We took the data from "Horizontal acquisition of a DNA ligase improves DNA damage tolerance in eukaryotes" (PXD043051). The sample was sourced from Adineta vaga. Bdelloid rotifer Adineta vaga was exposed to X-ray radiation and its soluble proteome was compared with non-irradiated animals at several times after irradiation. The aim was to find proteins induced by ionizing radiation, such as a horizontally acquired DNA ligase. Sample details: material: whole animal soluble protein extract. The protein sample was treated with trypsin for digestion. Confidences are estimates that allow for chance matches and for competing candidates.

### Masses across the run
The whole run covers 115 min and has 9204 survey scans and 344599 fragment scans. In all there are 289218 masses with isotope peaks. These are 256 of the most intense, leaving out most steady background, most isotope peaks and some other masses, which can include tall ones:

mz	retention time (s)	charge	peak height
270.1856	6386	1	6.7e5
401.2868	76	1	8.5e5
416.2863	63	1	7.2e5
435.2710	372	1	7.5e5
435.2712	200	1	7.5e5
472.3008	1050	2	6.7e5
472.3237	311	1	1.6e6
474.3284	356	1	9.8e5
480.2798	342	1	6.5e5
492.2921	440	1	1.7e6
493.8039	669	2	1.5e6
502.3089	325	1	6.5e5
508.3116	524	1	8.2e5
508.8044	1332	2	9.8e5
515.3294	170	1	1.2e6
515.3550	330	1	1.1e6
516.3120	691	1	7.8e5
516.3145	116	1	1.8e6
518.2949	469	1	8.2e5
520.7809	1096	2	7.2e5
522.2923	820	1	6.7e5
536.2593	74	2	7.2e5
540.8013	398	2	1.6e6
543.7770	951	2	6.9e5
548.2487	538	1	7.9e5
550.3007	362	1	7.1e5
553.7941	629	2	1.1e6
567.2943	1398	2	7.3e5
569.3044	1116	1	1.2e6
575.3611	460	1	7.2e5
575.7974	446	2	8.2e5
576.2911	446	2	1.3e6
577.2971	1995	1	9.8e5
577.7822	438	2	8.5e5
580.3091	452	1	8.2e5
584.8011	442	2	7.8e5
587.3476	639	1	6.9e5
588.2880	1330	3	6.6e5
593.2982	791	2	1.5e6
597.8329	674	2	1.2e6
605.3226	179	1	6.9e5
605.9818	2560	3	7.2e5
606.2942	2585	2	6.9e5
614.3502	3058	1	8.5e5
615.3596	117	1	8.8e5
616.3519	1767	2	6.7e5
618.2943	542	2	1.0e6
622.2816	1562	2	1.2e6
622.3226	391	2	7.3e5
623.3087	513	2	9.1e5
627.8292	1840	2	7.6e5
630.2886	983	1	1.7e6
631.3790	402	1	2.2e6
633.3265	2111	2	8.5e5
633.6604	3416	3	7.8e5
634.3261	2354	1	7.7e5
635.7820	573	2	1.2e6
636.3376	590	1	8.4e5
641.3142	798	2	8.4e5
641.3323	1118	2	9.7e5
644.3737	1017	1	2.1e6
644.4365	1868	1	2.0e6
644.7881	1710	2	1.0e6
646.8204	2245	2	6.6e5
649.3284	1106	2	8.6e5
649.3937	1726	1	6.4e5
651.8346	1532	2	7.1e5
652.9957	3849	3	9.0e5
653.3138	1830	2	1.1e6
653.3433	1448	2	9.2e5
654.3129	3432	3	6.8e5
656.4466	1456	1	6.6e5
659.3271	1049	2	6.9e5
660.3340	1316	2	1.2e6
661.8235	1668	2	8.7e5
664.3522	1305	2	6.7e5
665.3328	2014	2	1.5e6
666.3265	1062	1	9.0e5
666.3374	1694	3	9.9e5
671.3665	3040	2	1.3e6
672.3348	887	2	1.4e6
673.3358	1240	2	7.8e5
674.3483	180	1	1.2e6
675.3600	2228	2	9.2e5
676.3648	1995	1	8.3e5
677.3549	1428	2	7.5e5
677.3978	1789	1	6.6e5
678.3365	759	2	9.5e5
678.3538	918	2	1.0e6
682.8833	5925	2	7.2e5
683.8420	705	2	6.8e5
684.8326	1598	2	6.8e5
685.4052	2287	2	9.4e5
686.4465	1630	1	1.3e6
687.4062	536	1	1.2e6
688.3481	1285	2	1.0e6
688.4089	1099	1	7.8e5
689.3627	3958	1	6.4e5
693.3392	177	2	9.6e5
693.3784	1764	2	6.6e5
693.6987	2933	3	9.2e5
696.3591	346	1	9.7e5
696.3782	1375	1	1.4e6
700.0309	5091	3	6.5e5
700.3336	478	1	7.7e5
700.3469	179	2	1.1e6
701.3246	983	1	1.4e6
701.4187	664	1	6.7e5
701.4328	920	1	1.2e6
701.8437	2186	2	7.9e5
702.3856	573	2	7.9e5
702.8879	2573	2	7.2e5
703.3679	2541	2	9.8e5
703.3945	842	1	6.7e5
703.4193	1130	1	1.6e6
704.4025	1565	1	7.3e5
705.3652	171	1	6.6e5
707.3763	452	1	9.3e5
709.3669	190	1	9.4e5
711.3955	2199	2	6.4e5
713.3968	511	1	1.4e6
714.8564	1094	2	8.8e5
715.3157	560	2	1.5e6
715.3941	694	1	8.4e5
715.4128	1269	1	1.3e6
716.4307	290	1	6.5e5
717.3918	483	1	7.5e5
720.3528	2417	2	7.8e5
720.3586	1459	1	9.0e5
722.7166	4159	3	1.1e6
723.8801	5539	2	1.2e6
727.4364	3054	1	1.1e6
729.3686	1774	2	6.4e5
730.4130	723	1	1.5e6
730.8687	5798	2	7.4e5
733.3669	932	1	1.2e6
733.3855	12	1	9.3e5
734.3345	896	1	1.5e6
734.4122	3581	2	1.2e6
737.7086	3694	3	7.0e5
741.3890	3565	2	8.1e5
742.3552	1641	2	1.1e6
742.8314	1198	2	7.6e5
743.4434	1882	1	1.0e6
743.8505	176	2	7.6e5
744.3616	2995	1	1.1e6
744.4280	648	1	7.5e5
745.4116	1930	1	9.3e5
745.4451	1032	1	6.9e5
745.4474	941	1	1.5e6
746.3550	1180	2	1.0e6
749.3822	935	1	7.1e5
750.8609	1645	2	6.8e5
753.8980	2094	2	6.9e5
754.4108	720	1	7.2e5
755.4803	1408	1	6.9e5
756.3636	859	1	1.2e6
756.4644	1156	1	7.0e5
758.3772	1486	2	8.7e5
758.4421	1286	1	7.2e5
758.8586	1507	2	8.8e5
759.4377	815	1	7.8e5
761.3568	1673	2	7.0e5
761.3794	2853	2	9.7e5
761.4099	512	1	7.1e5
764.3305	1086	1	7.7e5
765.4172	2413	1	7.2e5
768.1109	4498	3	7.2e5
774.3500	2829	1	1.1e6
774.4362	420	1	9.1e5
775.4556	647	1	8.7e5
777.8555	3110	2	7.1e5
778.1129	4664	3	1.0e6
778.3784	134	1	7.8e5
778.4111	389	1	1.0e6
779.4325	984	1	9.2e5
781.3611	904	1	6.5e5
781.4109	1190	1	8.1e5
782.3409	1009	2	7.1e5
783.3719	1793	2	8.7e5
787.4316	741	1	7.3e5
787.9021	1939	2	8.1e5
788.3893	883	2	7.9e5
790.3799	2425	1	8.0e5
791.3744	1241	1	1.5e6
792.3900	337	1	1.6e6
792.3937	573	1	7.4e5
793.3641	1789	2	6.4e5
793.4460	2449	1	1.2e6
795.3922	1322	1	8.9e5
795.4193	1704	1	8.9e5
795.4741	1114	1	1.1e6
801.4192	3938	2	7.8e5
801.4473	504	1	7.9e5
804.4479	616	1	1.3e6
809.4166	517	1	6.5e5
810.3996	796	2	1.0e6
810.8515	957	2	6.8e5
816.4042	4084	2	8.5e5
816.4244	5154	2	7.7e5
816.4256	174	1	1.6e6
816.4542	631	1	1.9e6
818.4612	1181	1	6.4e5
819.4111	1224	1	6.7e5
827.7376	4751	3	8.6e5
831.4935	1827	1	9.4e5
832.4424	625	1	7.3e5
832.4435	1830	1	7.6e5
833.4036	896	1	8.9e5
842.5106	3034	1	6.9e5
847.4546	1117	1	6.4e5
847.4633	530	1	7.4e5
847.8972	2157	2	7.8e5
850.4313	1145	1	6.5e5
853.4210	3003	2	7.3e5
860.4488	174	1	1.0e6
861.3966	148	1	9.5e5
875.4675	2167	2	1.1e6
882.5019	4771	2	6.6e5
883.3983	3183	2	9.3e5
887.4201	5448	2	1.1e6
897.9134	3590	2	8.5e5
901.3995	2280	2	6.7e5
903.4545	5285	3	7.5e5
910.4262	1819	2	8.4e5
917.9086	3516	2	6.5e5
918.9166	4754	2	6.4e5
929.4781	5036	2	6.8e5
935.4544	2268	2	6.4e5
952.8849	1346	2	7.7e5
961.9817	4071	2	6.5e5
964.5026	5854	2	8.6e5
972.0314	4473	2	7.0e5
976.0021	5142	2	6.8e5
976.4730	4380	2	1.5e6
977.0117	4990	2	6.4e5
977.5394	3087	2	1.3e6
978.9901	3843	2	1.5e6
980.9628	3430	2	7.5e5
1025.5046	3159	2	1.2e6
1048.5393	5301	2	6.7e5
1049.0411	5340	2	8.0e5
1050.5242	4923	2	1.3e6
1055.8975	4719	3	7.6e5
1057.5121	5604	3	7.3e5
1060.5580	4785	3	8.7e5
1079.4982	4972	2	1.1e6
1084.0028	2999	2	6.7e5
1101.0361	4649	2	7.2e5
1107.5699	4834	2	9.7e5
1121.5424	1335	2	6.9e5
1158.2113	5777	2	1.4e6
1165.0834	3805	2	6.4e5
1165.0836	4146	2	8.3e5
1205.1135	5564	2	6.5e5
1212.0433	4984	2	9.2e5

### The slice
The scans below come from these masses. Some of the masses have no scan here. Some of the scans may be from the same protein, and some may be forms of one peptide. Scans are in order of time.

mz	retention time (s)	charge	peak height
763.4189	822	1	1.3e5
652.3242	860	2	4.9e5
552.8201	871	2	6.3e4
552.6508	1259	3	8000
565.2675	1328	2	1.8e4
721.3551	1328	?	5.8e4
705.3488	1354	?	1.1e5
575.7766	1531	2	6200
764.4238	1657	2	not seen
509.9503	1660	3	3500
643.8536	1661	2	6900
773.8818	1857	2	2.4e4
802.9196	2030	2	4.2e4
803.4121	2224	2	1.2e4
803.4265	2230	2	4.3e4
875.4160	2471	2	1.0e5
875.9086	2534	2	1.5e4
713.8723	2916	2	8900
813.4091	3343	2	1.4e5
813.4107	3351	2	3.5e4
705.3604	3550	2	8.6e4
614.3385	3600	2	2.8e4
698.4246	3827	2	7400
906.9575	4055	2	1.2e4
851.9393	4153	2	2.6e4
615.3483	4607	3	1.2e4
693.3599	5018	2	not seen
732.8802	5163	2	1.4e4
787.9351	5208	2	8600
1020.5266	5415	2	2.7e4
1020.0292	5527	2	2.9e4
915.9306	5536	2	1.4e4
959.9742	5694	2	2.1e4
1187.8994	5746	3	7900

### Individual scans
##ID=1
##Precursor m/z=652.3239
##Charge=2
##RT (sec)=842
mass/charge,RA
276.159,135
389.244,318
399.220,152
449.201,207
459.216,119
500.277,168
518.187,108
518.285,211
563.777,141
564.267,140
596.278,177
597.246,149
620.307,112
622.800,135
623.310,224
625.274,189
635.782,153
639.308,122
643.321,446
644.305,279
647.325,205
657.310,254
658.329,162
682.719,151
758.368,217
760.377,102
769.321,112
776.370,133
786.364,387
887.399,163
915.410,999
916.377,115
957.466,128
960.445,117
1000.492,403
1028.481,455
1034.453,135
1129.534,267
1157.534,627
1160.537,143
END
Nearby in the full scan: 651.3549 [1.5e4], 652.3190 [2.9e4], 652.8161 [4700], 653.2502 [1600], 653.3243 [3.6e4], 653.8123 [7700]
ID: IREEEEELEK (confidence 50%); or LREEEEELEK (confidence 50%)
Protein: Ankyrin repeat domain-containing protein (EDS130_LOCUS11451, A0A814BZG3, Adineta ricciae)
Interpreted peaks, assuming the first: 276.159 is y2; 389.244 is y3; 518.285 is y4; 647.325 is y5; 776.370 is y6; 1034.453 is y8; 657.310 is b5; 786.364 is b6; 915.410 is b7; 1028.481 is b8; 1157.534 is b9; 500.277 is y4-H2O; 758.368 is y6-H2O; 887.399 is y7-H2O; 639.308 is b5-H2O; 449.201 is b7-H2O²⁺; 1000.492 is a8; 1129.534 is a9; 643.321 is p-H2O²⁺

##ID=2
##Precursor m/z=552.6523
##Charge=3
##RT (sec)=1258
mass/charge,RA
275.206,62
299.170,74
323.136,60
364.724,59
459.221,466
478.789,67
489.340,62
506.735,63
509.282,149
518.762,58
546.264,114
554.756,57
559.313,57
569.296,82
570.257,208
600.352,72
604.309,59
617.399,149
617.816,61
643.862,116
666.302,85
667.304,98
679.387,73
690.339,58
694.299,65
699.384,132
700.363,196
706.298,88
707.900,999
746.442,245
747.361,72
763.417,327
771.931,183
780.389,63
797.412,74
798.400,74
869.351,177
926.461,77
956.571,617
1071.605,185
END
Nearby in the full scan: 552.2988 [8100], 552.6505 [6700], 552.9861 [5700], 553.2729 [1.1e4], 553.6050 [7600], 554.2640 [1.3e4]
ID: LQGASKDPIEQTIKK (confidence 99%)
Protein: Thioredoxin-like protein (BJG266_LOCUS1697, A0A813PB33, Adineta steineri)
Interpreted peaks: 275.206 is y2; 489.340 is y4; 617.399 is y5; 746.442 is y6; 956.571 is y8; 478.789 is y8²⁺; 1071.605 is y9; 600.352 is y10²⁺; 643.862 is y11²⁺; 679.387 is y12²⁺; 707.900 is y13²⁺; 771.931 is y14²⁺; 299.170 is b3; 700.363 is b7; 797.412 is b8; 364.724 is y6-H2O²⁺; 699.384 is y13-NH3²⁺; 763.417 is y14-NH3²⁺; 780.389 is b8-NH3; 569.296 is int PIEQT

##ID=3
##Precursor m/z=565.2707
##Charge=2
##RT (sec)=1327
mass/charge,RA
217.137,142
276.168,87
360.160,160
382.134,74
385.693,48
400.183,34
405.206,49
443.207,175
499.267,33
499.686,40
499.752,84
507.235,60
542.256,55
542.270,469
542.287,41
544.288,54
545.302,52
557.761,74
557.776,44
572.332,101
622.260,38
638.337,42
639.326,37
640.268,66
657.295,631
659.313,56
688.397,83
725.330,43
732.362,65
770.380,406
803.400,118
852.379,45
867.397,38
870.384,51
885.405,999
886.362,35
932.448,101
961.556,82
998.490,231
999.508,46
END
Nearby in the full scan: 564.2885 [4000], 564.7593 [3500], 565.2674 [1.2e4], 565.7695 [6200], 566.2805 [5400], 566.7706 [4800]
ID: MIDIDHETR (confidence 99%)
Protein: Ankyrin repeat domain-containing protein (EDS130_LOCUS11451, A0A814BZG3, Adineta ricciae)
Interpreted peaks: 276.168 is y2; 405.206 is y3; 542.270 is y4; 657.295 is y5; 770.380 is y6; 385.693 is y6²⁺; 885.405 is y7; 443.207 is y7²⁺; 998.490 is y8; 499.752 is y8²⁺; 360.160 is b3; 725.330 is b6; 640.268 is y5-NH3; 867.397 is y7-H2O; 217.137 is a2; 382.134 is int DHE

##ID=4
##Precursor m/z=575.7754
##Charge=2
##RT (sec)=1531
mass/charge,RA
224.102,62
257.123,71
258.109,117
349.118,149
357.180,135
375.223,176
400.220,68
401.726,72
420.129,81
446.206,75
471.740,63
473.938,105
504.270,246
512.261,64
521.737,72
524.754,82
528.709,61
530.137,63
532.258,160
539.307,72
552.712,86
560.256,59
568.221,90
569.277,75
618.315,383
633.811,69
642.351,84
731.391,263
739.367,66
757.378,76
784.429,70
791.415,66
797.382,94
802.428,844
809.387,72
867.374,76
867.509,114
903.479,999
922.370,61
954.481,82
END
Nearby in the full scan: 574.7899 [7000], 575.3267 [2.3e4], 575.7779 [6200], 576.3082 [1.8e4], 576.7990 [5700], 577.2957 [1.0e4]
ID: SC(+57.02)TALNEIDK (confidence 99%)
Protein: Thioredoxin-like protein (BJG266_LOCUS1697, A0A813PB33, Adineta steineri)
Interpreted peaks: 375.223 is y3; 504.270 is y4; 618.315 is y5; 731.391 is y6; 802.428 is y7; 401.726 is y7²⁺; 903.479 is y8; 532.258 is y9²⁺; 349.118 is b3; 784.429 is y7-H2O; 357.180 is int LNE; 400.220 is int TALN; 446.206 is int C(+57.02)TAL

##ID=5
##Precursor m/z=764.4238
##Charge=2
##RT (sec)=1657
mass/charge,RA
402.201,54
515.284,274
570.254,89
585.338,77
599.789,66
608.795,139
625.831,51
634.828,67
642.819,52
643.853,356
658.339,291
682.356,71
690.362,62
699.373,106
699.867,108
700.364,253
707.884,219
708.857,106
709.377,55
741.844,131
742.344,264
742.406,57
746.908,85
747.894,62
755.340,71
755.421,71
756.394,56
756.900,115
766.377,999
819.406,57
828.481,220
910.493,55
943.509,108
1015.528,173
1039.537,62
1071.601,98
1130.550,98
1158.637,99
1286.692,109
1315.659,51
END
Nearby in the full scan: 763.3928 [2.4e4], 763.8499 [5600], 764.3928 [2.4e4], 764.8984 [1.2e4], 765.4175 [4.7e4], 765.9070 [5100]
Against scan 2, the neutral mass is about 128.10 Da lighter. The peaks in common include scan 2's b7. Shifted by that mass, divided by the ion's charge: scan 2's y8 to 828.481 (y7 here), y9 to 943.509 (y8 here), y13²⁺ to 643.853 (y12²⁺ here), y14²⁺ to 707.884 (y13²⁺ here).
ID: LQGASKDPIEQTIK (confidence 99%)
Protein: Thioredoxin-like protein (BJG266_LOCUS1697, A0A813PB33, Adineta steineri)
Interpreted peaks: 828.481 is y7; 943.509 is y8; 1071.601 is y9; 1158.637 is y10; 1286.692 is y12; 643.853 is y12²⁺; 707.884 is y13²⁺; 585.338 is b6; 700.364 is b7; 910.493 is b9; 1039.537 is b10; 634.828 is b12²⁺; 699.373 is y13-NH3²⁺; 682.356 is b7-H2O; 625.831 is b12-H2O²⁺; 755.421 is p-H2O²⁺; 402.201 is int ASKD

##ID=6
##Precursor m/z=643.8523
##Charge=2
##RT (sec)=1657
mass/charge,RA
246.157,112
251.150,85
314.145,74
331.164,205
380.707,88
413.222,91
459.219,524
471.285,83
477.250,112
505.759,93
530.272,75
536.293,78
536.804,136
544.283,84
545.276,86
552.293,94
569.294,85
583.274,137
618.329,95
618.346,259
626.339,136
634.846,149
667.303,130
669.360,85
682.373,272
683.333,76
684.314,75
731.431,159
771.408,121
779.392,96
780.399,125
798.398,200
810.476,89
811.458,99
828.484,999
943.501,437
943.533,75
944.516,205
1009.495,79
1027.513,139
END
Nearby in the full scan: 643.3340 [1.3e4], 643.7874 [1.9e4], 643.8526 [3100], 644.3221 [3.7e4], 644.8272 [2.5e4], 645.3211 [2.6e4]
Compared with scan 5, the neutral mass is about 241.14 Da lighter. Shared peaks include scan 5's y7 and y8. Moved by the same mass: that scan's b7 to 459.219 (b5 here), b9 to 669.360 (b7 here), b10 to 798.398 (b8 here).
ID: GASKDPIEQTIK (confidence 99%)
Protein: Thioredoxin-like protein (BJG266_LOCUS1697, A0A813PB33, Adineta steineri)
Interpreted peaks: 618.346 is y5; 731.431 is y6; 828.484 is y7; 943.501 is y8; 459.219 is b5; 669.360 is b7; 798.398 is b8; 1027.513 is b10; 471.285 is y4-H2O; 810.476 is y7-H2O; 811.458 is y7-NH3; 780.399 is b8-H2O; 1009.495 is b10-H2O; 634.846 is p-H2O²⁺; 331.164 is int SKD; 569.294 is int PIEQT; 682.373 is int PIEQTI

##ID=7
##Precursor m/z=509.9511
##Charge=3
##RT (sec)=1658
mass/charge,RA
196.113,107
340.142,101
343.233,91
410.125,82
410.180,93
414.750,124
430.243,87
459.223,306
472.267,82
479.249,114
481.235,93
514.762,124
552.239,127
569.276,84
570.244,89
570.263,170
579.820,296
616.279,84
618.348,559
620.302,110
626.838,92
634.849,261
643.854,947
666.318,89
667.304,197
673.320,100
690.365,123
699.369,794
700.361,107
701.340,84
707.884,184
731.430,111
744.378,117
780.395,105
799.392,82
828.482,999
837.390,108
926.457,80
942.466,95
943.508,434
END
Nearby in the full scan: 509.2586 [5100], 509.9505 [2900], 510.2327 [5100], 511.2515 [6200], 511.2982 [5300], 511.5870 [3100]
The same neutral mass as scan 5, in a different charge state and at about the same time. Recurring here: scan 5's b7, y7, y8, y12²⁺ and y13²⁺.
ID: LQGASKDPIEQTIK (confidence 99%)
Protein: Thioredoxin-like protein (BJG266_LOCUS1697, A0A813PB33, Adineta steineri)
Interpreted peaks: 618.348 is y5; 731.430 is y6; 828.482 is y7; 414.750 is y7²⁺; 943.508 is y8; 472.267 is y8²⁺; 579.820 is y10²⁺; 643.854 is y12²⁺; 707.884 is y13²⁺; 700.361 is b7; 343.233 is y3-H2O; 634.849 is y12-H2O²⁺; 699.369 is y13-NH3²⁺; 780.395 is b8-NH3

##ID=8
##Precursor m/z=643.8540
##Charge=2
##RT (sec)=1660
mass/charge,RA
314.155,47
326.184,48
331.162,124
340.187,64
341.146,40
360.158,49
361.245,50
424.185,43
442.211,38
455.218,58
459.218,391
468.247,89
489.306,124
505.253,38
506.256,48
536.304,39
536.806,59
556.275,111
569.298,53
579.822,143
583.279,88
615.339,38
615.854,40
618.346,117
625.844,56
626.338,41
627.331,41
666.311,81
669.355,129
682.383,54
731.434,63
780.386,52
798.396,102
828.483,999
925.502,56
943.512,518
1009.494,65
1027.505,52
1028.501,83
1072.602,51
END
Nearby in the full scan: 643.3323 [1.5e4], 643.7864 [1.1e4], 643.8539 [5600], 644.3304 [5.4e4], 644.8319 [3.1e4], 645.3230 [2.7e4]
The same precursor as scan 6 and at about the same time. Shared peaks include that scan's b5, b7, b8, b10, y5, y6, y7 and y8.
ID: GASKDPIEQTIK (confidence 99%)
Protein: Thioredoxin-like protein (BJG266_LOCUS1697, A0A813PB33, Adineta steineri)
Interpreted peaks: 361.245 is y3; 489.306 is y4; 618.346 is y5; 731.434 is y6; 828.483 is y7; 943.512 is y8; 536.304 is y9²⁺; 579.822 is y10²⁺; 615.339 is y11²⁺; 459.218 is b5; 556.275 is b6; 669.355 is b7; 798.396 is b8; 1027.505 is b10; 925.502 is y8-H2O; 326.184 is b4-H2O; 780.386 is b8-H2O; 455.218 is b9-NH3²⁺; 1009.494 is b10-H2O; 505.253 is b10-H2O²⁺; 331.162 is int SKD; 340.187 is int PIE; 468.247 is int PIEQ

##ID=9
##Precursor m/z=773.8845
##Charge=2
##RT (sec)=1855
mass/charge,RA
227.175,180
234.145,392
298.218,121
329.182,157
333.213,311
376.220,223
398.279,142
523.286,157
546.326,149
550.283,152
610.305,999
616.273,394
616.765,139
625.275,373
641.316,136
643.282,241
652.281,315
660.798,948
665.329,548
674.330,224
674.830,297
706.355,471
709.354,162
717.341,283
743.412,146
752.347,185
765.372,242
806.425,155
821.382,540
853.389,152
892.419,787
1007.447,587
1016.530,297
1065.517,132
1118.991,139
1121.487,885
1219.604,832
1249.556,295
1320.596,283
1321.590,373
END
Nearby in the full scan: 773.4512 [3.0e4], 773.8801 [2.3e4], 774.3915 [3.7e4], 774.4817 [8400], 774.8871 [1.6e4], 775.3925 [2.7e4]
ID: LLAQNDADC(+57.02)NVVSK (confidence 99%)
Protein: Ankyrin repeat domain-containing protein (EDS130_LOCUS11451, A0A814BZG3, Adineta ricciae)
Interpreted peaks: 234.145 is y2; 333.213 is y3; 546.326 is y5; 706.355 is y6; 821.382 is y7; 892.419 is y8; 1007.447 is y9; 1121.487 is y10; 1249.556 is y11; 625.275 is y11²⁺; 1320.596 is y12; 660.798 is y12²⁺; 717.341 is y13²⁺; 227.175 is b2; 298.218 is b3; 616.273 is y11-H2O²⁺; 616.765 is y11-NH3²⁺; 652.281 is y12-NH3²⁺; 523.286 is b5-NH3; 709.354 is b7-NH3; 765.372 is p-NH3²⁺; 1321.590 is y12 M+1

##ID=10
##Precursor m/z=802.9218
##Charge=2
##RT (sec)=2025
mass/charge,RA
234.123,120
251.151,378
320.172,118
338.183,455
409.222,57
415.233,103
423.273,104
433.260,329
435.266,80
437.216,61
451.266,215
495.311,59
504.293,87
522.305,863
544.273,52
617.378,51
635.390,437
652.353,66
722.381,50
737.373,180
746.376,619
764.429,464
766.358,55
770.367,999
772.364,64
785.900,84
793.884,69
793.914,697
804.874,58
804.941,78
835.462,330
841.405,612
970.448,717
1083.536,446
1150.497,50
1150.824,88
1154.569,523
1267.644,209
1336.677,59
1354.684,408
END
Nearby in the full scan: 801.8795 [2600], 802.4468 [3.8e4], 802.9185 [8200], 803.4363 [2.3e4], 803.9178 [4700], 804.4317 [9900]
ID: IHSIAIEAPEENGPK (confidence 99%)
Protein: a variant or close relative of Thioredoxin-like protein (BJG266_LOCUS1697, A0A813PB33, Adineta steineri)
Interpreted peaks: 415.233 is y4; 544.273 is y5; 770.367 is y7; 841.405 is y8; 970.448 is y9; 1083.536 is y10; 1154.569 is y11; 1267.644 is y12; 1354.684 is y13; 746.376 is y14²⁺; 251.151 is b2; 338.183 is b3; 451.266 is b4; 522.305 is b5; 635.390 is b6; 764.429 is b7; 835.462 is b8; 1336.677 is y13-H2O; 737.373 is y14-H2O²⁺; 320.172 is b3-H2O; 433.260 is b4-H2O; 504.293 is b5-H2O; 617.378 is b6-H2O; 423.273 is a4; 793.914 is p-H2O²⁺; 409.222 is int HSIA

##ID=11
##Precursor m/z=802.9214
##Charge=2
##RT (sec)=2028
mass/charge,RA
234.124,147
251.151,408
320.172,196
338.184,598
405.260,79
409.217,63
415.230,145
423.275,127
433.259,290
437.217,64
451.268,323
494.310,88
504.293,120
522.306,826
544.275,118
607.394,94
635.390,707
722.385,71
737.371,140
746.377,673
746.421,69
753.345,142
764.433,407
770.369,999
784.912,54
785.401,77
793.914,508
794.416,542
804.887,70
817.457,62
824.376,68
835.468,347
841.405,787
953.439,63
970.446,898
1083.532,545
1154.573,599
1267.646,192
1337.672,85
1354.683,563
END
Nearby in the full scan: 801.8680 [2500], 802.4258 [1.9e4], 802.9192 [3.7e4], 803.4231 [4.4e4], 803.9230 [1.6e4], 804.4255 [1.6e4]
Same precursor as scan 10 and at about the same time. Recurring here: scan 10's y7, y8, y9, y10, y11, y12, y13 and y14²⁺.
ID: IHSIAIEAPEENGPK (confidence 99%)
Protein: a variant or close relative of Thioredoxin-like protein (BJG266_LOCUS1697, A0A813PB33, Adineta steineri)
Interpreted peaks: 415.230 is y4; 544.275 is y5; 770.369 is y7; 841.405 is y8; 970.446 is y9; 1083.532 is y10; 1154.573 is y11; 1267.646 is y12; 1354.683 is y13; 746.377 is y14²⁺; 251.151 is b2; 338.184 is b3; 451.268 is b4; 522.306 is b5; 635.390 is b6; 764.433 is b7; 835.468 is b8; 753.345 is y7-NH3; 824.376 is y8-NH3; 1337.672 is y13-NH3; 737.371 is y14-H2O²⁺; 320.172 is b3-H2O; 433.259 is b4-H2O; 504.293 is b5-H2O; 746.421 is b7-H2O; 817.457 is b8-H2O; 423.275 is a4; 494.310 is a5; 607.394 is a6; 793.914 is p-H2O²⁺; 409.217 is int HSIA; 794.416 is p-H2O²⁺ M+1

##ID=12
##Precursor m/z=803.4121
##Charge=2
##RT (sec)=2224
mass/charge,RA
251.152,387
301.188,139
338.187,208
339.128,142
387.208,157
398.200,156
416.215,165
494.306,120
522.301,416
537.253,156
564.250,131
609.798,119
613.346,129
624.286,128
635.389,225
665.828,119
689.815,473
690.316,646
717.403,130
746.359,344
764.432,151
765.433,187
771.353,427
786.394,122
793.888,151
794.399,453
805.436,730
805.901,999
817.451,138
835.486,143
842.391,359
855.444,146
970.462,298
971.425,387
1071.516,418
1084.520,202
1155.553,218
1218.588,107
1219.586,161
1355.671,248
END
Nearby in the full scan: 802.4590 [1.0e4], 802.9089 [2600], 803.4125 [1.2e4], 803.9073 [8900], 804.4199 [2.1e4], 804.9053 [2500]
Against scan 10, the neutral mass is about 0.98 Da heavier. Recurring here: that scan's b2, b5, b6 and b7. Moved by the same mass: that scan's y4 to 416.215, y7 to 771.353, y8 to 842.391, y9 to 971.425, y10 to 1084.520.
ID: IHSIAIEAPEEN(+0.98)GPK (confidence 98%)
Protein: a variant or close relative of Thioredoxin-like protein (BJG266_LOCUS1697, A0A813PB33, Adineta steineri)
Interpreted peaks: 301.188 is y3; 416.215 is y4; 771.353 is y7; 842.391 is y8; 971.425 is y9; 1084.520 is y10; 1155.553 is y11; 1355.671 is y13; 251.152 is b2; 522.301 is b5; 635.389 is b6; 764.432 is b7; 817.451 is b8-H2O; 494.306 is a5; 794.399 is p-H2O²⁺

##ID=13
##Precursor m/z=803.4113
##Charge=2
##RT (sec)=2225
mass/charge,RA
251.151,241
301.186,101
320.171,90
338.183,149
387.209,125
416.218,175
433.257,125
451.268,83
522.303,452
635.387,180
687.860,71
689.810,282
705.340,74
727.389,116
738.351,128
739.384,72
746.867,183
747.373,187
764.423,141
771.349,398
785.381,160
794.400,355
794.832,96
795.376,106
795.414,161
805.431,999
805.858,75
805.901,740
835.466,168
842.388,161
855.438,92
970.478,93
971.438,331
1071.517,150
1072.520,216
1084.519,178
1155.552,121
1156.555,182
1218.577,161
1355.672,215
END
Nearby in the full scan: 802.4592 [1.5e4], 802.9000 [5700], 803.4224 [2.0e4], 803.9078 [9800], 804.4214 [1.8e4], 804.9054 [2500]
Same precursor as scan 12 and at about the same time. The peaks in common include that scan's y3, y4, y7, y8, y9, y10, y11 and y13.
ID: IHSIAIEAPEEN(+0.98)GPK (confidence 95%)
Protein: a variant or close relative of Thioredoxin-like protein (BJG266_LOCUS1697, A0A813PB33, Adineta steineri)
Interpreted peaks: 301.186 is y3; 416.218 is y4; 771.349 is y7; 842.388 is y8; 971.438 is y9; 1084.519 is y10; 1155.552 is y11; 1355.672 is y13; 746.867 is y14²⁺; 251.151 is b2; 338.183 is b3; 451.268 is b4; 522.303 is b5; 635.387 is b6; 764.423 is b7; 835.466 is b8; 738.351 is y14-NH3²⁺; 320.171 is b3-H2O; 433.257 is b4-H2O; 794.400 is p-H2O²⁺; 747.373 is y14²⁺ M+1

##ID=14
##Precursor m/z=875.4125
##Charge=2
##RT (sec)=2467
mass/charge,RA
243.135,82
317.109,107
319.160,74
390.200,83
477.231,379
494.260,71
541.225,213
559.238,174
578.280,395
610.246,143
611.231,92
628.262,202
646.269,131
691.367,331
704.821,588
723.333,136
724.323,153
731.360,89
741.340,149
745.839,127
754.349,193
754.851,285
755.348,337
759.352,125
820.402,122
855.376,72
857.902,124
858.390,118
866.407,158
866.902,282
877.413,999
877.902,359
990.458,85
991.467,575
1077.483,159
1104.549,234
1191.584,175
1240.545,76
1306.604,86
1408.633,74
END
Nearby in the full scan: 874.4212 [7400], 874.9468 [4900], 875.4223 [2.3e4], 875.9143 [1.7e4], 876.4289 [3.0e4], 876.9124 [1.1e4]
ID: EISNDSLNGELTSAGDK (confidence 99%)
Protein: Thioredoxin-like protein (BJG266_LOCUS1697, A0A813PB33, Adineta steineri)
Interpreted peaks: 319.160 is y3; 390.200 is y4; 477.231 is y5; 578.280 is y6; 691.367 is y7; 820.402 is y8; 877.413 is y9; 991.467 is y10; 1104.549 is y11; 1191.584 is y12; 1306.604 is y13; 754.349 is y15²⁺; 243.135 is b2; 559.238 is b5; 646.269 is b6; 759.352 is b7; 745.839 is y15-NH3²⁺; 541.225 is b5-H2O; 628.262 is b6-H2O; 741.340 is b7-H2O; 855.376 is b8-H2O; 731.360 is a7; 866.407 is p-H2O²⁺; 866.902 is p-NH3²⁺; 317.109 is int SND; 754.851 is y15²⁺ M+1; 755.348 is y15²⁺ M+2

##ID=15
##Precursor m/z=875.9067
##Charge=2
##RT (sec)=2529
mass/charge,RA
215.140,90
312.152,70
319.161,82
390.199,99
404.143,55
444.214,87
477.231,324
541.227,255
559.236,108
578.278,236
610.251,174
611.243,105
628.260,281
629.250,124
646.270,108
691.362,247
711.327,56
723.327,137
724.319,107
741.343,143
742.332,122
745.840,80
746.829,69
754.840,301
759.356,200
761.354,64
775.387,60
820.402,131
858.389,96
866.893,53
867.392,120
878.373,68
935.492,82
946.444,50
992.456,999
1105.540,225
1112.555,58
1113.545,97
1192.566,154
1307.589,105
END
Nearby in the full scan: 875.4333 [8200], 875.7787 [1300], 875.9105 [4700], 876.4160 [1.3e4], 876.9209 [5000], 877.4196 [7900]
Compared with scan 14, this peptide measures about 0.99 Da heavier. The peaks in common include scan 14's b6, b7, y3, y4, y5, y6, y7 and y8. Shifted by that mass, divided by the ion's charge: that scan's y10 to 992.456, y11 to 1105.540, y12 to 1192.566, y13 to 1307.589, y15²⁺ to 754.840.
ID: EISNDSLN(+0.98)GELTSAGDK (confidence 90%)
Protein: Thioredoxin-like protein (BJG266_LOCUS1697, A0A813PB33, Adineta steineri)
Interpreted peaks: 319.161 is y3; 390.199 is y4; 477.231 is y5; 578.278 is y6; 691.362 is y7; 820.402 is y8; 992.456 is y10; 1105.540 is y11; 1192.566 is y12; 1307.589 is y13; 711.327 is y14²⁺; 754.840 is y15²⁺; 444.214 is b4; 559.236 is b5; 646.270 is b6; 759.356 is b7; 745.840 is y15-H2O²⁺; 312.152 is b3-H2O; 541.227 is b5-H2O; 628.260 is b6-H2O; 629.250 is b6-NH3; 741.343 is b7-H2O; 742.332 is b7-NH3; 215.140 is a2; 866.893 is p-H2O²⁺; 867.392 is p-NH3²⁺; 404.143 is int SNDS

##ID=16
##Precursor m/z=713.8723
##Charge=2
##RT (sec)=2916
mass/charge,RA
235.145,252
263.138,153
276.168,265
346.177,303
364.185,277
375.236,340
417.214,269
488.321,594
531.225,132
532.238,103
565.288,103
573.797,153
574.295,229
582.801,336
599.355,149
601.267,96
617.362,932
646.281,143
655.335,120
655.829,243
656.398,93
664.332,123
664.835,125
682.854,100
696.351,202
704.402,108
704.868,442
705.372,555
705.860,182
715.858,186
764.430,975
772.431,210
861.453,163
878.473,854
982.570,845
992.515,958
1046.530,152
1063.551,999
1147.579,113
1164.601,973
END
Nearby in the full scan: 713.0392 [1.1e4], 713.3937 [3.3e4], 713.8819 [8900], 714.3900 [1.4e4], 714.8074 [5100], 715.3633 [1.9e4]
ID: VYTANNFELVTR (confidence 99%)
Protein: Ankyrin repeat domain-containing protein (EDS130_LOCUS11451, A0A814BZG3, Adineta ricciae)
Interpreted peaks: 276.168 is y2; 375.236 is y3; 488.321 is y4; 617.362 is y5; 764.430 is y6; 878.473 is y7; 992.515 is y8; 1063.551 is y9; 1164.601 is y10; 582.801 is y10²⁺; 664.332 is y11²⁺; 263.138 is b2; 364.185 is b3; 599.355 is y5-H2O; 861.453 is y7-NH3; 1046.530 is y9-NH3; 1147.579 is y10-NH3; 573.797 is y10-H2O²⁺; 574.295 is y10-NH3²⁺; 655.335 is y11-H2O²⁺; 655.829 is y11-NH3²⁺; 346.177 is b3-H2O; 417.214 is b4-H2O; 532.238 is b5-NH3; 646.281 is b6-NH3; 235.145 is a2; 704.868 is p-H2O²⁺; 664.835 is y11²⁺ M+1; 705.372 is p-H2O²⁺ M+1

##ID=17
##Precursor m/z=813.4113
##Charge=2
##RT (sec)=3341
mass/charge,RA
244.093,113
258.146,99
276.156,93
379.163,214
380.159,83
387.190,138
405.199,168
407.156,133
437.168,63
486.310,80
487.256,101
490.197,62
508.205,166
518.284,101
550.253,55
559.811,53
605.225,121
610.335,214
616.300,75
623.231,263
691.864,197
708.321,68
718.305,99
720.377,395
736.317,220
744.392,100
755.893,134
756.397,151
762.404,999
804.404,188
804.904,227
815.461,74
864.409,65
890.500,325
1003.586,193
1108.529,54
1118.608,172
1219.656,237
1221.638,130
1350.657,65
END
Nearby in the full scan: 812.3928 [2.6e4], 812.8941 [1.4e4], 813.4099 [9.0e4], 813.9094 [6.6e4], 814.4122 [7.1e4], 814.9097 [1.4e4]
ID: none found

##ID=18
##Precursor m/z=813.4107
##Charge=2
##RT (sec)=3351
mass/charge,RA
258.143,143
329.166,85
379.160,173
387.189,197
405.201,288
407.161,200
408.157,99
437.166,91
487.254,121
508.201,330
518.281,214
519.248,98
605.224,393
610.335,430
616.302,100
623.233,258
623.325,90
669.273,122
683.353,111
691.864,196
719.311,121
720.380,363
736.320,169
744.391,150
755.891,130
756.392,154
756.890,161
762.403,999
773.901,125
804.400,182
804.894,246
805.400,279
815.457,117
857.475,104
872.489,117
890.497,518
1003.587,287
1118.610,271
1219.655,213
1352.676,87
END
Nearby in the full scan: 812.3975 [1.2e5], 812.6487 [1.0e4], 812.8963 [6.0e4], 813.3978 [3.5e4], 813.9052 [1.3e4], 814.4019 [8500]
ID: DAGYTDLKPFVE(+14.02)EK (confidence 40%); or DAGYTDLKPFVEE(+14.02)K (confidence 10%)
Protein: a variant or close relative of Thioredoxin-like protein (BJG266_LOCUS1697, A0A813PB33, Adineta steineri), if the peptide is right
Interpreted peaks, assuming the first: 518.281 is y4; 762.403 is y6; 890.497 is y7; 1003.587 is y8; 1118.610 is y9; 1219.655 is y10; 610.335 is y10²⁺; 691.864 is y11²⁺; 720.380 is y12²⁺; 755.891 is y13²⁺; 407.161 is b4; 508.201 is b5; 623.233 is b6; 736.320 is b7; 258.143 is y2-H2O; 744.391 is y6-H2O; 872.489 is y7-H2O; 683.353 is y11-NH3²⁺; 605.224 is b6-H2O; 379.160 is a4; 804.400 is p-H2O²⁺; 804.894 is p-NH3²⁺; 437.166 is int GYTD; 487.254 is int PFVE(+14.02); 519.248 is int FVE(+14.02)E; 616.302 is int PFVE(+14.02)E; 756.392 is y13²⁺ M+1; 756.890 is y13²⁺ M+2; 805.400 is p-NH3²⁺ M+1

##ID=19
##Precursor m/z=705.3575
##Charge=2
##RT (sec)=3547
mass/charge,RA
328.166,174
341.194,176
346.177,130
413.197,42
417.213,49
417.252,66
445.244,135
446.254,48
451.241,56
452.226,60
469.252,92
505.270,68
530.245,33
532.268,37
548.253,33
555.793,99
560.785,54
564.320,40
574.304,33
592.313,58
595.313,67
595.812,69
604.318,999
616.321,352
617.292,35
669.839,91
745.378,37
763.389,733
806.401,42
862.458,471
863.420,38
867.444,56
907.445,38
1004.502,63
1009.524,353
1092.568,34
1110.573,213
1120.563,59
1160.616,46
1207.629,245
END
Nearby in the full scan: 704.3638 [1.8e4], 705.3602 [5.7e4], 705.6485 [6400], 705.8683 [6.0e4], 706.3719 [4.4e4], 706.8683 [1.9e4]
ID: AMPTFVFFQHGK (confidence 99%)
Protein: a variant or close relative of Thioredoxin-like protein (BJG266_LOCUS1697, A0A813PB33, Adineta steineri)
Interpreted peaks: 341.194 is y3; 469.252 is y4; 616.321 is y5; 763.389 is y6; 862.458 is y7; 1009.524 is y8; 505.270 is y8²⁺; 1110.573 is y9; 555.793 is y9²⁺; 1207.629 is y10; 604.318 is y10²⁺; 669.839 is y11²⁺; 548.253 is b5; 451.241 is y4-H2O; 452.226 is y4-NH3; 1092.568 is y9-H2O; 595.313 is y10-H2O²⁺; 530.245 is b5-H2O; 328.166 is int PTF-H2O; 346.177 is int PTF; 413.197 is int FQH; 445.244 is int PTFV; 592.313 is int PTFVF; 595.812 is y10-H2O²⁺ M+1

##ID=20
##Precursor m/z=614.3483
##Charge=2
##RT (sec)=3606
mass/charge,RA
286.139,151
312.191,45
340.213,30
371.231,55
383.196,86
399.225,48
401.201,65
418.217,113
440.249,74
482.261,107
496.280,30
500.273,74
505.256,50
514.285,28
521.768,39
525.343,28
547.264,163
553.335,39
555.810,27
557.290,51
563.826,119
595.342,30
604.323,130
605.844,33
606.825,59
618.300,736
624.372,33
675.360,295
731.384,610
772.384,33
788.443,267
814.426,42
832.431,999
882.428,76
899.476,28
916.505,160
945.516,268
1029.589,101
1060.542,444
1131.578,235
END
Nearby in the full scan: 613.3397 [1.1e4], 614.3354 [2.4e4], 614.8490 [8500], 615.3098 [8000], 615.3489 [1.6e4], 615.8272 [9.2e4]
ID: TPIQLAVC(+57.02)LGR (confidence 99%)
Protein: a variant or close relative of Ankyrin repeat domain-containing protein (EDS130_LOCUS11451, A0A814BZG3, Adineta ricciae)
Interpreted peaks: 505.256 is y4; 604.323 is y5; 675.360 is y6; 788.443 is y7; 916.505 is y8; 1029.589 is y9; 563.826 is y10²⁺; 312.191 is b3; 440.249 is b4; 553.335 is b5; 624.372 is b6; 899.476 is y8-NH3; 525.343 is a5

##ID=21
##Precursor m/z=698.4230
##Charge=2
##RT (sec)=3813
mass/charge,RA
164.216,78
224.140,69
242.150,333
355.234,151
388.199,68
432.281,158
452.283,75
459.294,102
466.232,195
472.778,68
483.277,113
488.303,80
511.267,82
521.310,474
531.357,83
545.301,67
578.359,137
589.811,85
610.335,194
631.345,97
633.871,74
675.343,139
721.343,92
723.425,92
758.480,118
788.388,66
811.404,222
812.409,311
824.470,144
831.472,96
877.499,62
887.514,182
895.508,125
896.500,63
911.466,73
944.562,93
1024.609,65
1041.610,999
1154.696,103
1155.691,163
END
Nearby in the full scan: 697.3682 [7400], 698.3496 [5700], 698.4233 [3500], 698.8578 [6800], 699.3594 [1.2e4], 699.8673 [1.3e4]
ID: IQIPLYHVLTAK (confidence 99%)
Protein: a variant or close relative of Ankyrin repeat domain-containing protein (EDS130_LOCUS11451, A0A814BZG3, Adineta ricciae)
Interpreted peaks: 432.281 is y4; 531.357 is y5; 831.472 is y7; 944.562 is y8; 472.778 is y8²⁺; 1041.610 is y9; 521.310 is y9²⁺; 1154.696 is y10; 242.150 is b2; 355.234 is b3; 452.283 is b4; 224.140 is b2-H2O; 511.267 is int PLYH; 610.335 is int PLYHV

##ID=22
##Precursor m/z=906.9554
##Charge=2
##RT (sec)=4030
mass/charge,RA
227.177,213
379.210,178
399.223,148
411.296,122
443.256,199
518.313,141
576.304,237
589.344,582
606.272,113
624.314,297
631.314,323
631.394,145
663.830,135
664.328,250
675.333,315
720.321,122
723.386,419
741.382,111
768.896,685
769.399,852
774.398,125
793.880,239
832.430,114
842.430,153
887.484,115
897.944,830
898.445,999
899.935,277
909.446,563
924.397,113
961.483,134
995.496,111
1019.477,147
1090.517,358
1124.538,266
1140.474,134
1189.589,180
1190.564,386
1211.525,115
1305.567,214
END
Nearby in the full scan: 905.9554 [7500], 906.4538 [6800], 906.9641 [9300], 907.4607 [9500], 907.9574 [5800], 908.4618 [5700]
ID: EFPLHVAIWNNDTEK (confidence 99%)
Protein: Ankyrin repeat domain-containing protein (EDS130_LOCUS11451, A0A814BZG3, Adineta ricciae)
Interpreted peaks: 606.272 is y5; 720.321 is y6; 1019.477 is y8; 1090.517 is y9; 1189.589 is y10; 663.830 is y11²⁺; 768.896 is y13²⁺; 842.430 is y14²⁺; 624.314 is b5; 723.386 is b6; 897.944 is p-H2O²⁺; 898.445 is p-NH3²⁺; 518.313 is int PLHVA; 631.394 is int PLHVAI; 769.399 is y13²⁺ M+1

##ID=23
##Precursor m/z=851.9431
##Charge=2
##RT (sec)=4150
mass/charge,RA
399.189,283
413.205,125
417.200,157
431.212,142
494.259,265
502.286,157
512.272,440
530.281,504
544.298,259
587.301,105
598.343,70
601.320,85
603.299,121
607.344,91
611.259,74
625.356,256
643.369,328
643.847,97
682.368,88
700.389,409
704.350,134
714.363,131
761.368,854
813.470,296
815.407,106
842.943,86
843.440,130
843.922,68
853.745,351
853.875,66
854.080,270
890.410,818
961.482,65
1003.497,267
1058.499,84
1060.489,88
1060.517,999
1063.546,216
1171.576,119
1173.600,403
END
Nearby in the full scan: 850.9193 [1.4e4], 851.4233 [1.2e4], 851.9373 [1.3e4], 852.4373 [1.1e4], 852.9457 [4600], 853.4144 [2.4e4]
ID: VDTTLLGIEGTNWQR (confidence 98%)
Protein: Ankyrin repeat domain-containing protein (EDS130_LOCUS11451, A0A814BZG3, Adineta ricciae)
Interpreted peaks: 603.299 is y4; 704.350 is y5; 761.368 is y6; 890.410 is y7; 1003.497 is y8; 1060.517 is y9; 1173.600 is y10; 587.301 is y10²⁺; 643.847 is y11²⁺; 417.200 is b4; 530.281 is b5; 643.369 is b6; 700.389 is b7; 813.470 is b8; 399.189 is b4-H2O; 512.272 is b5-H2O; 625.356 is b6-H2O; 502.286 is a5; 842.943 is p-H2O²⁺; 431.212 is int DTTL; 843.440 is p-H2O²⁺ M+1

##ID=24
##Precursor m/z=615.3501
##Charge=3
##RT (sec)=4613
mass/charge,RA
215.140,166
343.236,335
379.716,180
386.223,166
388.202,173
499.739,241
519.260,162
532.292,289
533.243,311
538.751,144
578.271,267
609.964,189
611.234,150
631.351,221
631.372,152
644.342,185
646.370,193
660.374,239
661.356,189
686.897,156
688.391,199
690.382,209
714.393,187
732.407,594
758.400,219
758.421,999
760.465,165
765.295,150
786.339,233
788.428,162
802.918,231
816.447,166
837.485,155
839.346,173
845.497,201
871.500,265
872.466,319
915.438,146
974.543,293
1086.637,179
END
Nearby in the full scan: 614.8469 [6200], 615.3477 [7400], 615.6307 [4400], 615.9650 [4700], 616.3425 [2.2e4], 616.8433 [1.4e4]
ID: LRDFVTLQLPNGFPVK (confidence 99%)
Protein: Ankyrin repeat domain-containing protein (EDS130_LOCUS11451, A0A814BZG3, Adineta ricciae)
Interpreted peaks: 343.236 is y3; 661.356 is y6; 758.421 is y7; 379.716 is y7²⁺; 871.500 is y8; 532.292 is b4; 631.351 is b5; 732.407 is b6; 845.497 is b7; 1086.637 is b9; 644.342 is y6-NH3; 714.393 is b6-H2O; 215.140 is int TL

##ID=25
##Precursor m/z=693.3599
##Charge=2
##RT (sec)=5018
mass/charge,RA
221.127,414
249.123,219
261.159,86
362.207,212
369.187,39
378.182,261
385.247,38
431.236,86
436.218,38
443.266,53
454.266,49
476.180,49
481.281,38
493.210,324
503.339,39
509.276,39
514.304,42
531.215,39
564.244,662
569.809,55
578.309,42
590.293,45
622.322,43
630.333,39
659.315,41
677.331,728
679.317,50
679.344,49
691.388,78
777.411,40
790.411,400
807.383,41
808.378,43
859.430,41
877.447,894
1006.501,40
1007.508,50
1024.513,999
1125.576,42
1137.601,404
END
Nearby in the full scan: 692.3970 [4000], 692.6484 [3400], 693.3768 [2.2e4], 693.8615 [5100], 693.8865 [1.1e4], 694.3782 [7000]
ID: TFIFSLLADC(+57.02)AK (confidence 99%)
Protein: Ankyrin repeat domain-containing protein (EDS130_LOCUS11451, A0A814BZG3, Adineta ricciae)
Interpreted peaks: 378.182 is y3; 493.210 is y4; 564.244 is y5; 677.331 is y6; 790.411 is y7; 877.447 is y8; 1024.513 is y9; 1137.601 is y10; 249.123 is b2; 362.207 is b3; 509.276 is b4; 476.180 is y4-NH3; 659.315 is y6-H2O; 859.430 is y8-H2O; 1006.501 is y9-H2O; 691.388 is b6-H2O; 221.127 is a2; 481.281 is a4; 261.159 is int FI; 385.247 is int SLLA

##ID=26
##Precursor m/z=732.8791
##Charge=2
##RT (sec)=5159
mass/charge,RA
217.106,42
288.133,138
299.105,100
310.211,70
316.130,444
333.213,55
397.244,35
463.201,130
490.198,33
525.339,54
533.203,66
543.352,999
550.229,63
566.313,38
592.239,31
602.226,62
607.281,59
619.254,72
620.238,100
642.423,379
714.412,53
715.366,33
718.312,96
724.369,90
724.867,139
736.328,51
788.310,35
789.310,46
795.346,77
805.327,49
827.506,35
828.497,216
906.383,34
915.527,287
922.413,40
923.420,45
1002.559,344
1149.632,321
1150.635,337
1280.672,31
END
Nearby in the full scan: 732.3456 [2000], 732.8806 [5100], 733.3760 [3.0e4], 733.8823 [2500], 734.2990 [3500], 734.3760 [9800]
ID: WEFSSWVPLVSK (confidence 99%)
Protein: Ankyrin repeat domain-containing protein (EDS130_LOCUS11451, A0A814BZG3, Adineta ricciae)
Interpreted peaks: 333.213 is y3; 543.352 is y5; 642.423 is y6; 828.497 is y7; 915.527 is y8; 1002.559 is y9; 1149.632 is y10; 316.130 is b2; 463.201 is b3; 550.229 is b4; 922.413 is b7; 525.339 is y5-H2O; 566.313 is y10-H2O²⁺; 619.254 is b5-H2O; 805.327 is b6-H2O; 288.133 is a2; 724.369 is p-NH3²⁺; 310.211 is int VPL; 397.244 is int PLVS; 724.867 is p-NH3²⁺ M+1; 923.420 is b7 M+1; 1150.635 is y10 M+1

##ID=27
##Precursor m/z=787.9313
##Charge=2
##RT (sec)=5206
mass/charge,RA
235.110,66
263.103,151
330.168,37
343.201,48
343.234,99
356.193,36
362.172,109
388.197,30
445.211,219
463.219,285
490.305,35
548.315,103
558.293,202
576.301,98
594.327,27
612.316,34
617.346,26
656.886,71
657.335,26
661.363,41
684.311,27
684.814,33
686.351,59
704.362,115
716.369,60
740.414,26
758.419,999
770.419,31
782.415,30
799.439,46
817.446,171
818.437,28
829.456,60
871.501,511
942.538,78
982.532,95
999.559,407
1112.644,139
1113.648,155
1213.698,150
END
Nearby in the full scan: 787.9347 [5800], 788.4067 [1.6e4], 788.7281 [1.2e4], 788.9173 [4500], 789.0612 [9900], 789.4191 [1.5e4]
Relative to scan 24, the neutral mass is about 269.18 Da lighter. Shared peaks include that scan's y3, y6, y7 and y8. Shifted by that mass: scan 24's b5 to 362.172 (b3 here), b6 to 463.219 (b4 here), b9 to 817.446 (b7 here).
ID: DFVTLQLPNGFPVK (confidence 99%)
Protein: Ankyrin repeat domain-containing protein (EDS130_LOCUS11451, A0A814BZG3, Adineta ricciae)
Interpreted peaks: 343.234 is y3; 490.305 is y4; 661.363 is y6; 758.419 is y7; 871.501 is y8; 999.559 is y9; 1112.644 is y10; 1213.698 is y11; 656.886 is y12²⁺; 263.103 is b2; 362.172 is b3; 463.219 is b4; 576.301 is b5; 704.362 is b6; 817.446 is b7; 982.532 is y9-NH3; 548.315 is y10-NH3²⁺; 445.211 is b4-H2O; 558.293 is b5-H2O; 686.351 is b6-H2O; 799.439 is b7-H2O; 235.110 is a2; 612.316 is int PNGFPV; 1113.648 is y10 M+1

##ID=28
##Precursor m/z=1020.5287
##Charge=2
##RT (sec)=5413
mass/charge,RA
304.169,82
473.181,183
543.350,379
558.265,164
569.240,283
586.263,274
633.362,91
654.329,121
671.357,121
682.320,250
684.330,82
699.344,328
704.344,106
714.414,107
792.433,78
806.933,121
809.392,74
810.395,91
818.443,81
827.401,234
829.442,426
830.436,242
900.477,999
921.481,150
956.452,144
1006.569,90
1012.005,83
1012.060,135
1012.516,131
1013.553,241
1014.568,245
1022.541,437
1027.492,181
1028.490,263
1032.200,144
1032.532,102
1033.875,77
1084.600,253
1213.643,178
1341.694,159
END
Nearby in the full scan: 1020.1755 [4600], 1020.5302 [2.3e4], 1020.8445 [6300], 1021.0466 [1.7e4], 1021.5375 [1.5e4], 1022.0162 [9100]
ID: DGWNLLQEAIAN(+0.98)GNPSLVK (confidence 98%)
Protein: Ankyrin repeat domain-containing protein (EDS130_LOCUS11451, A0A814BZG3, Adineta ricciae)
Interpreted peaks: 543.350 is y5; 714.414 is y7; 829.442 is y8; 900.477 is y9; 1013.553 is y10; 1084.600 is y11; 1213.643 is y12; 1341.694 is y13; 671.357 is y13²⁺; 473.181 is b4; 586.263 is b5; 699.344 is b6; 827.401 is b7; 956.452 is b8; 1027.492 is b9; 569.240 is b5-NH3; 682.320 is b6-NH3; 809.392 is b7-H2O; 558.265 is a5; 1012.005 is p-NH3²⁺; 1012.516 is p-NH3²⁺ M+1

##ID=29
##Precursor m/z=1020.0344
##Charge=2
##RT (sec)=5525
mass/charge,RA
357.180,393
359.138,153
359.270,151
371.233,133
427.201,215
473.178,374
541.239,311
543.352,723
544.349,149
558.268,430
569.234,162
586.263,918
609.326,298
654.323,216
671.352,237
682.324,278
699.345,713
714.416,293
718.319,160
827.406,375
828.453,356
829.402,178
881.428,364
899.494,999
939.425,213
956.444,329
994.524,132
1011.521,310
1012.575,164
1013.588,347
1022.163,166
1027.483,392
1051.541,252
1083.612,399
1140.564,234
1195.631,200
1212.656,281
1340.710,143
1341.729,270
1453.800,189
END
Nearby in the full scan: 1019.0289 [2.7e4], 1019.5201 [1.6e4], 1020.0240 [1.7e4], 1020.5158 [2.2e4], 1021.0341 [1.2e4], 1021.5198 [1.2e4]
Relative to scan 28, the neutral mass is about 0.99 Da lighter. Shared peaks include that scan's b4, b5, b6, b7, b8, b9, y5 and y7. Moved by the same mass: that scan's y8 to 828.453, y9 to 899.494, y10 to 1012.575, y11 to 1083.612, y12 to 1212.656.
ID: DGWNLLQEAIANGNPSLVK (confidence 99%)
Protein: Ankyrin repeat domain-containing protein (EDS130_LOCUS11451, A0A814BZG3, Adineta ricciae)
Interpreted peaks: 359.270 is y3; 543.352 is y5; 714.416 is y7; 828.453 is y8; 899.494 is y9; 1012.575 is y10; 1083.612 is y11; 1212.656 is y12; 1340.710 is y13; 1453.800 is y14; 359.138 is b3; 473.178 is b4; 586.263 is b5; 699.345 is b6; 827.406 is b7; 956.444 is b8; 1027.483 is b9; 1140.564 is b10; 1195.631 is y12-NH3; 569.234 is b5-NH3; 682.324 is b6-NH3; 939.425 is b8-NH3; 558.268 is a5; 671.352 is a6; 1011.521 is p-NH3²⁺

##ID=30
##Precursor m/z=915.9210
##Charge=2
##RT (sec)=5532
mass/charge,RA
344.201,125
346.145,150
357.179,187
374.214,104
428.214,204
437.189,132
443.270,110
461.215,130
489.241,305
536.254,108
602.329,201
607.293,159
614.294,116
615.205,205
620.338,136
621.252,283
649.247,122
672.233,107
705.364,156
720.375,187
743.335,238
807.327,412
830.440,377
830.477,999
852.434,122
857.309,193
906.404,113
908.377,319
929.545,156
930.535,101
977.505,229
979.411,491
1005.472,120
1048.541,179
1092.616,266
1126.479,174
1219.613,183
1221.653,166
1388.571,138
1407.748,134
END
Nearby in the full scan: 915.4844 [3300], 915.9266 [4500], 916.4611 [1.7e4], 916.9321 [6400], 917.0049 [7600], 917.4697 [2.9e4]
ID: LVMVDFFATWC(+57.02)GPC(+57.02)K (confidence 99%)
Protein: Thioredoxin-like protein (BJG266_LOCUS1697, A0A813PB33, Adineta steineri)
Interpreted peaks: 461.215 is y4; 621.252 is y5; 807.327 is y6; 908.377 is y7; 979.411 is y8; 1126.479 is y9; 1388.571 is y11; 344.201 is b3; 443.270 is b4; 705.364 is b6; 852.434 is b7; 346.145 is int MVD

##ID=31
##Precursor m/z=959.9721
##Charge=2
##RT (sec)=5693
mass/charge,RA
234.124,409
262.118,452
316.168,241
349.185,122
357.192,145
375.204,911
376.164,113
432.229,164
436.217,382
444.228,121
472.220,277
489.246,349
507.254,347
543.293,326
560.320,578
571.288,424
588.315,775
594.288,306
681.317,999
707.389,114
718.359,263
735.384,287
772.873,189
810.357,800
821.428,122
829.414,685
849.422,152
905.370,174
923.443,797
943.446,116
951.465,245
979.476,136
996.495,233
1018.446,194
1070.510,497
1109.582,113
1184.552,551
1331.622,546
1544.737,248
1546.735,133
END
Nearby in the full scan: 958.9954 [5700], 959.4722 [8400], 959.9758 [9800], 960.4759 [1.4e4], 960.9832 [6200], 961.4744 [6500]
ID: NFLGGVFNFLESSASSSR (confidence 99%)
Protein: Ankyrin repeat domain-containing protein (EDS130_LOCUS11451, A0A814BZG3, Adineta ricciae)
Interpreted peaks: 349.185 is y3; 436.217 is y4; 507.254 is y5; 594.288 is y6; 681.317 is y7; 810.357 is y8; 923.443 is y9; 1070.510 is y10; 1184.552 is y11; 1331.622 is y12; 1544.737 is y15; 772.873 is y15²⁺; 829.414 is y16²⁺; 262.118 is b2; 375.204 is b3; 432.229 is b4; 489.246 is b5; 588.315 is b6; 735.384 is b7; 849.422 is b8; 996.495 is b9; 1109.582 is b10; 357.192 is b3-H2O; 472.220 is b5-NH3; 571.288 is b6-NH3; 718.359 is b7-NH3; 979.476 is b9-NH3; 234.124 is a2; 560.320 is a6; 707.389 is a7; 821.428 is a8; 951.465 is p-NH3²⁺

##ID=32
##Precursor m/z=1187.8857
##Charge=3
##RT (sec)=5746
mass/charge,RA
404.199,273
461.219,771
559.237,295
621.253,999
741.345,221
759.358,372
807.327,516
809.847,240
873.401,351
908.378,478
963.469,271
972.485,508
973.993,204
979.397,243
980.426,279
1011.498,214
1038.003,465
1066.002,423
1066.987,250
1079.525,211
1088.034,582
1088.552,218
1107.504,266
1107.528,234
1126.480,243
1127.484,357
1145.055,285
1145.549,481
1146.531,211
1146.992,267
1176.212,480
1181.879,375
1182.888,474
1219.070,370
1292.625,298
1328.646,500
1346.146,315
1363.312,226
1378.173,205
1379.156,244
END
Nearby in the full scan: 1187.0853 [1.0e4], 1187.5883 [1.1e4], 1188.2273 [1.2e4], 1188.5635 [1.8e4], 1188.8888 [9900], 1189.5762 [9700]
Relative to scan 30, the neutral mass is about 1730.81 Da heavier. The peaks in common include that scan's y4, y5, y6, y7, y8 and y9.
ID: EISNDSLNGELTSAGDKLVMVDFFATWC(+57.02)GPC(+57.02)K (confidence 90%)
Protein: Thioredoxin-like protein (BJG266_LOCUS1697, A0A813PB33, Adineta steineri)
Interpreted peaks: 404.199 is y3; 461.219 is y4; 621.253 is y5; 807.327 is y6; 908.378 is y7; 979.397 is y8; 1126.480 is y9; 809.847 is y13²⁺; 1066.002 is y18²⁺; 559.237 is b5; 759.358 is b7; 873.401 is b8; 972.485 is b19²⁺; 1038.003 is b20²⁺; 1145.055 is b22²⁺; 1378.173 is b26²⁺; 741.345 is b7-H2O; 963.469 is b19-H2O²⁺; 1181.879 is p-H2O³⁺; 1145.549 is b22²⁺ M+1

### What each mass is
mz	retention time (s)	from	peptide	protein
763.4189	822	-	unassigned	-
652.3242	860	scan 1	IREEEEELEK (I or L uncertain)	Ankyrin repeat domain-containing protein (A0A814BZG3)
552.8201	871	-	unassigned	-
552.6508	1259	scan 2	LQGASKDPIEQTIKK	Thioredoxin-like protein (A0A813PB33)
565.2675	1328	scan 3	MIDIDHETR	Ankyrin repeat domain-containing protein (A0A814BZG3)
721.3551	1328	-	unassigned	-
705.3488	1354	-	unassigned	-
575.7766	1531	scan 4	SC(+57.02)TALNEIDK	Thioredoxin-like protein (A0A813PB33)
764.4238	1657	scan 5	LQGASKDPIEQTIK	Thioredoxin-like protein (A0A813PB33)
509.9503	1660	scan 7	LQGASKDPIEQTIK	Thioredoxin-like protein (A0A813PB33)
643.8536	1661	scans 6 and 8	GASKDPIEQTIK	Thioredoxin-like protein (A0A813PB33)
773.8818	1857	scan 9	LLAQNDADC(+57.02)NVVSK	Ankyrin repeat domain-containing protein (A0A814BZG3)
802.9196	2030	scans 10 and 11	IHSIAIEAPEENGPK	a variant or close relative of Thioredoxin-like protein (A0A813PB33)
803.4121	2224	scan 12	IHSIAIEAPEEN(+0.98)GPK	a variant or close relative of Thioredoxin-like protein (A0A813PB33)
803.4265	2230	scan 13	IHSIAIEAPEEN(+0.98)GPK	a variant or close relative of Thioredoxin-like protein (A0A813PB33)
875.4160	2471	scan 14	EISNDSLNGELTSAGDK	Thioredoxin-like protein (A0A813PB33)
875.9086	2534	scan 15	EISNDSLN(+0.98)GELTSAGDK	Thioredoxin-like protein (A0A813PB33)
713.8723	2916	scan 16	VYTANNFELVTR	Ankyrin repeat domain-containing protein (A0A814BZG3)
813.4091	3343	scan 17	unassigned	-
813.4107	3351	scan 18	DAGYTDLKPFVE(+14.02)EK (only a guess)	a variant or close relative of Thioredoxin-like protein (A0A813PB33), if the peptide is right
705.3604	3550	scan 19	AMPTFVFFQHGK	a variant or close relative of Thioredoxin-like protein (A0A813PB33)
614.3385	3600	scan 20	TPIQLAVC(+57.02)LGR	a variant or close relative of Ankyrin repeat domain-containing protein (A0A814BZG3)
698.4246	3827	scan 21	IQIPLYHVLTAK	a variant or close relative of Ankyrin repeat domain-containing protein (A0A814BZG3)
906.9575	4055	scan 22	EFPLHVAIWNNDTEK	Ankyrin repeat domain-containing protein (A0A814BZG3)
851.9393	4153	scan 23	VDTTLLGIEGTNWQR	Ankyrin repeat domain-containing protein (A0A814BZG3)
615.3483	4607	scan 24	LRDFVTLQLPNGFPVK	Ankyrin repeat domain-containing protein (A0A814BZG3)
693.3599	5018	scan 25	TFIFSLLADC(+57.02)AK	Ankyrin repeat domain-containing protein (A0A814BZG3)
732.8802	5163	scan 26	WEFSSWVPLVSK	Ankyrin repeat domain-containing protein (A0A814BZG3)
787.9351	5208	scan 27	DFVTLQLPNGFPVK	Ankyrin repeat domain-containing protein (A0A814BZG3)
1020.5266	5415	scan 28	DGWNLLQEAIAN(+0.98)GNPSLVK	Ankyrin repeat domain-containing protein (A0A814BZG3)
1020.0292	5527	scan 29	DGWNLLQEAIANGNPSLVK	Ankyrin repeat domain-containing protein (A0A814BZG3)
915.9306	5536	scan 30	LVMVDFFATWC(+57.02)GPC(+57.02)K	Thioredoxin-like protein (A0A813PB33)
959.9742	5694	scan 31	NFLGGVFNFLESSASSSR	Ankyrin repeat domain-containing protein (A0A814BZG3)
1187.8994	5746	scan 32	EISNDSLNGELTSAGDKLVMVDFFATWC(+57.02)GPC(+57.02)K	Thioredoxin-like protein (A0A813PB33)

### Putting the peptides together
- Scans 1, 3, 9, 16, 20, 21, 22, 23, 24, 25, 26, 27, 28, 29 and 31: 14 peptides of Ankyrin repeat domain-containing protein (EDS130_LOCUS11451, A0A814BZG3, Adineta ricciae) or of its close relatives.
- Scans 2, 4, 5, 6, 7, 8, 10, 11, 12, 13, 14, 15, 19, 30 and 32: 9 peptides of Thioredoxin-like protein (BJG266_LOCUS1697, A0A813PB33, Adineta steineri) or of its close relatives. Scan 18 may belong here too.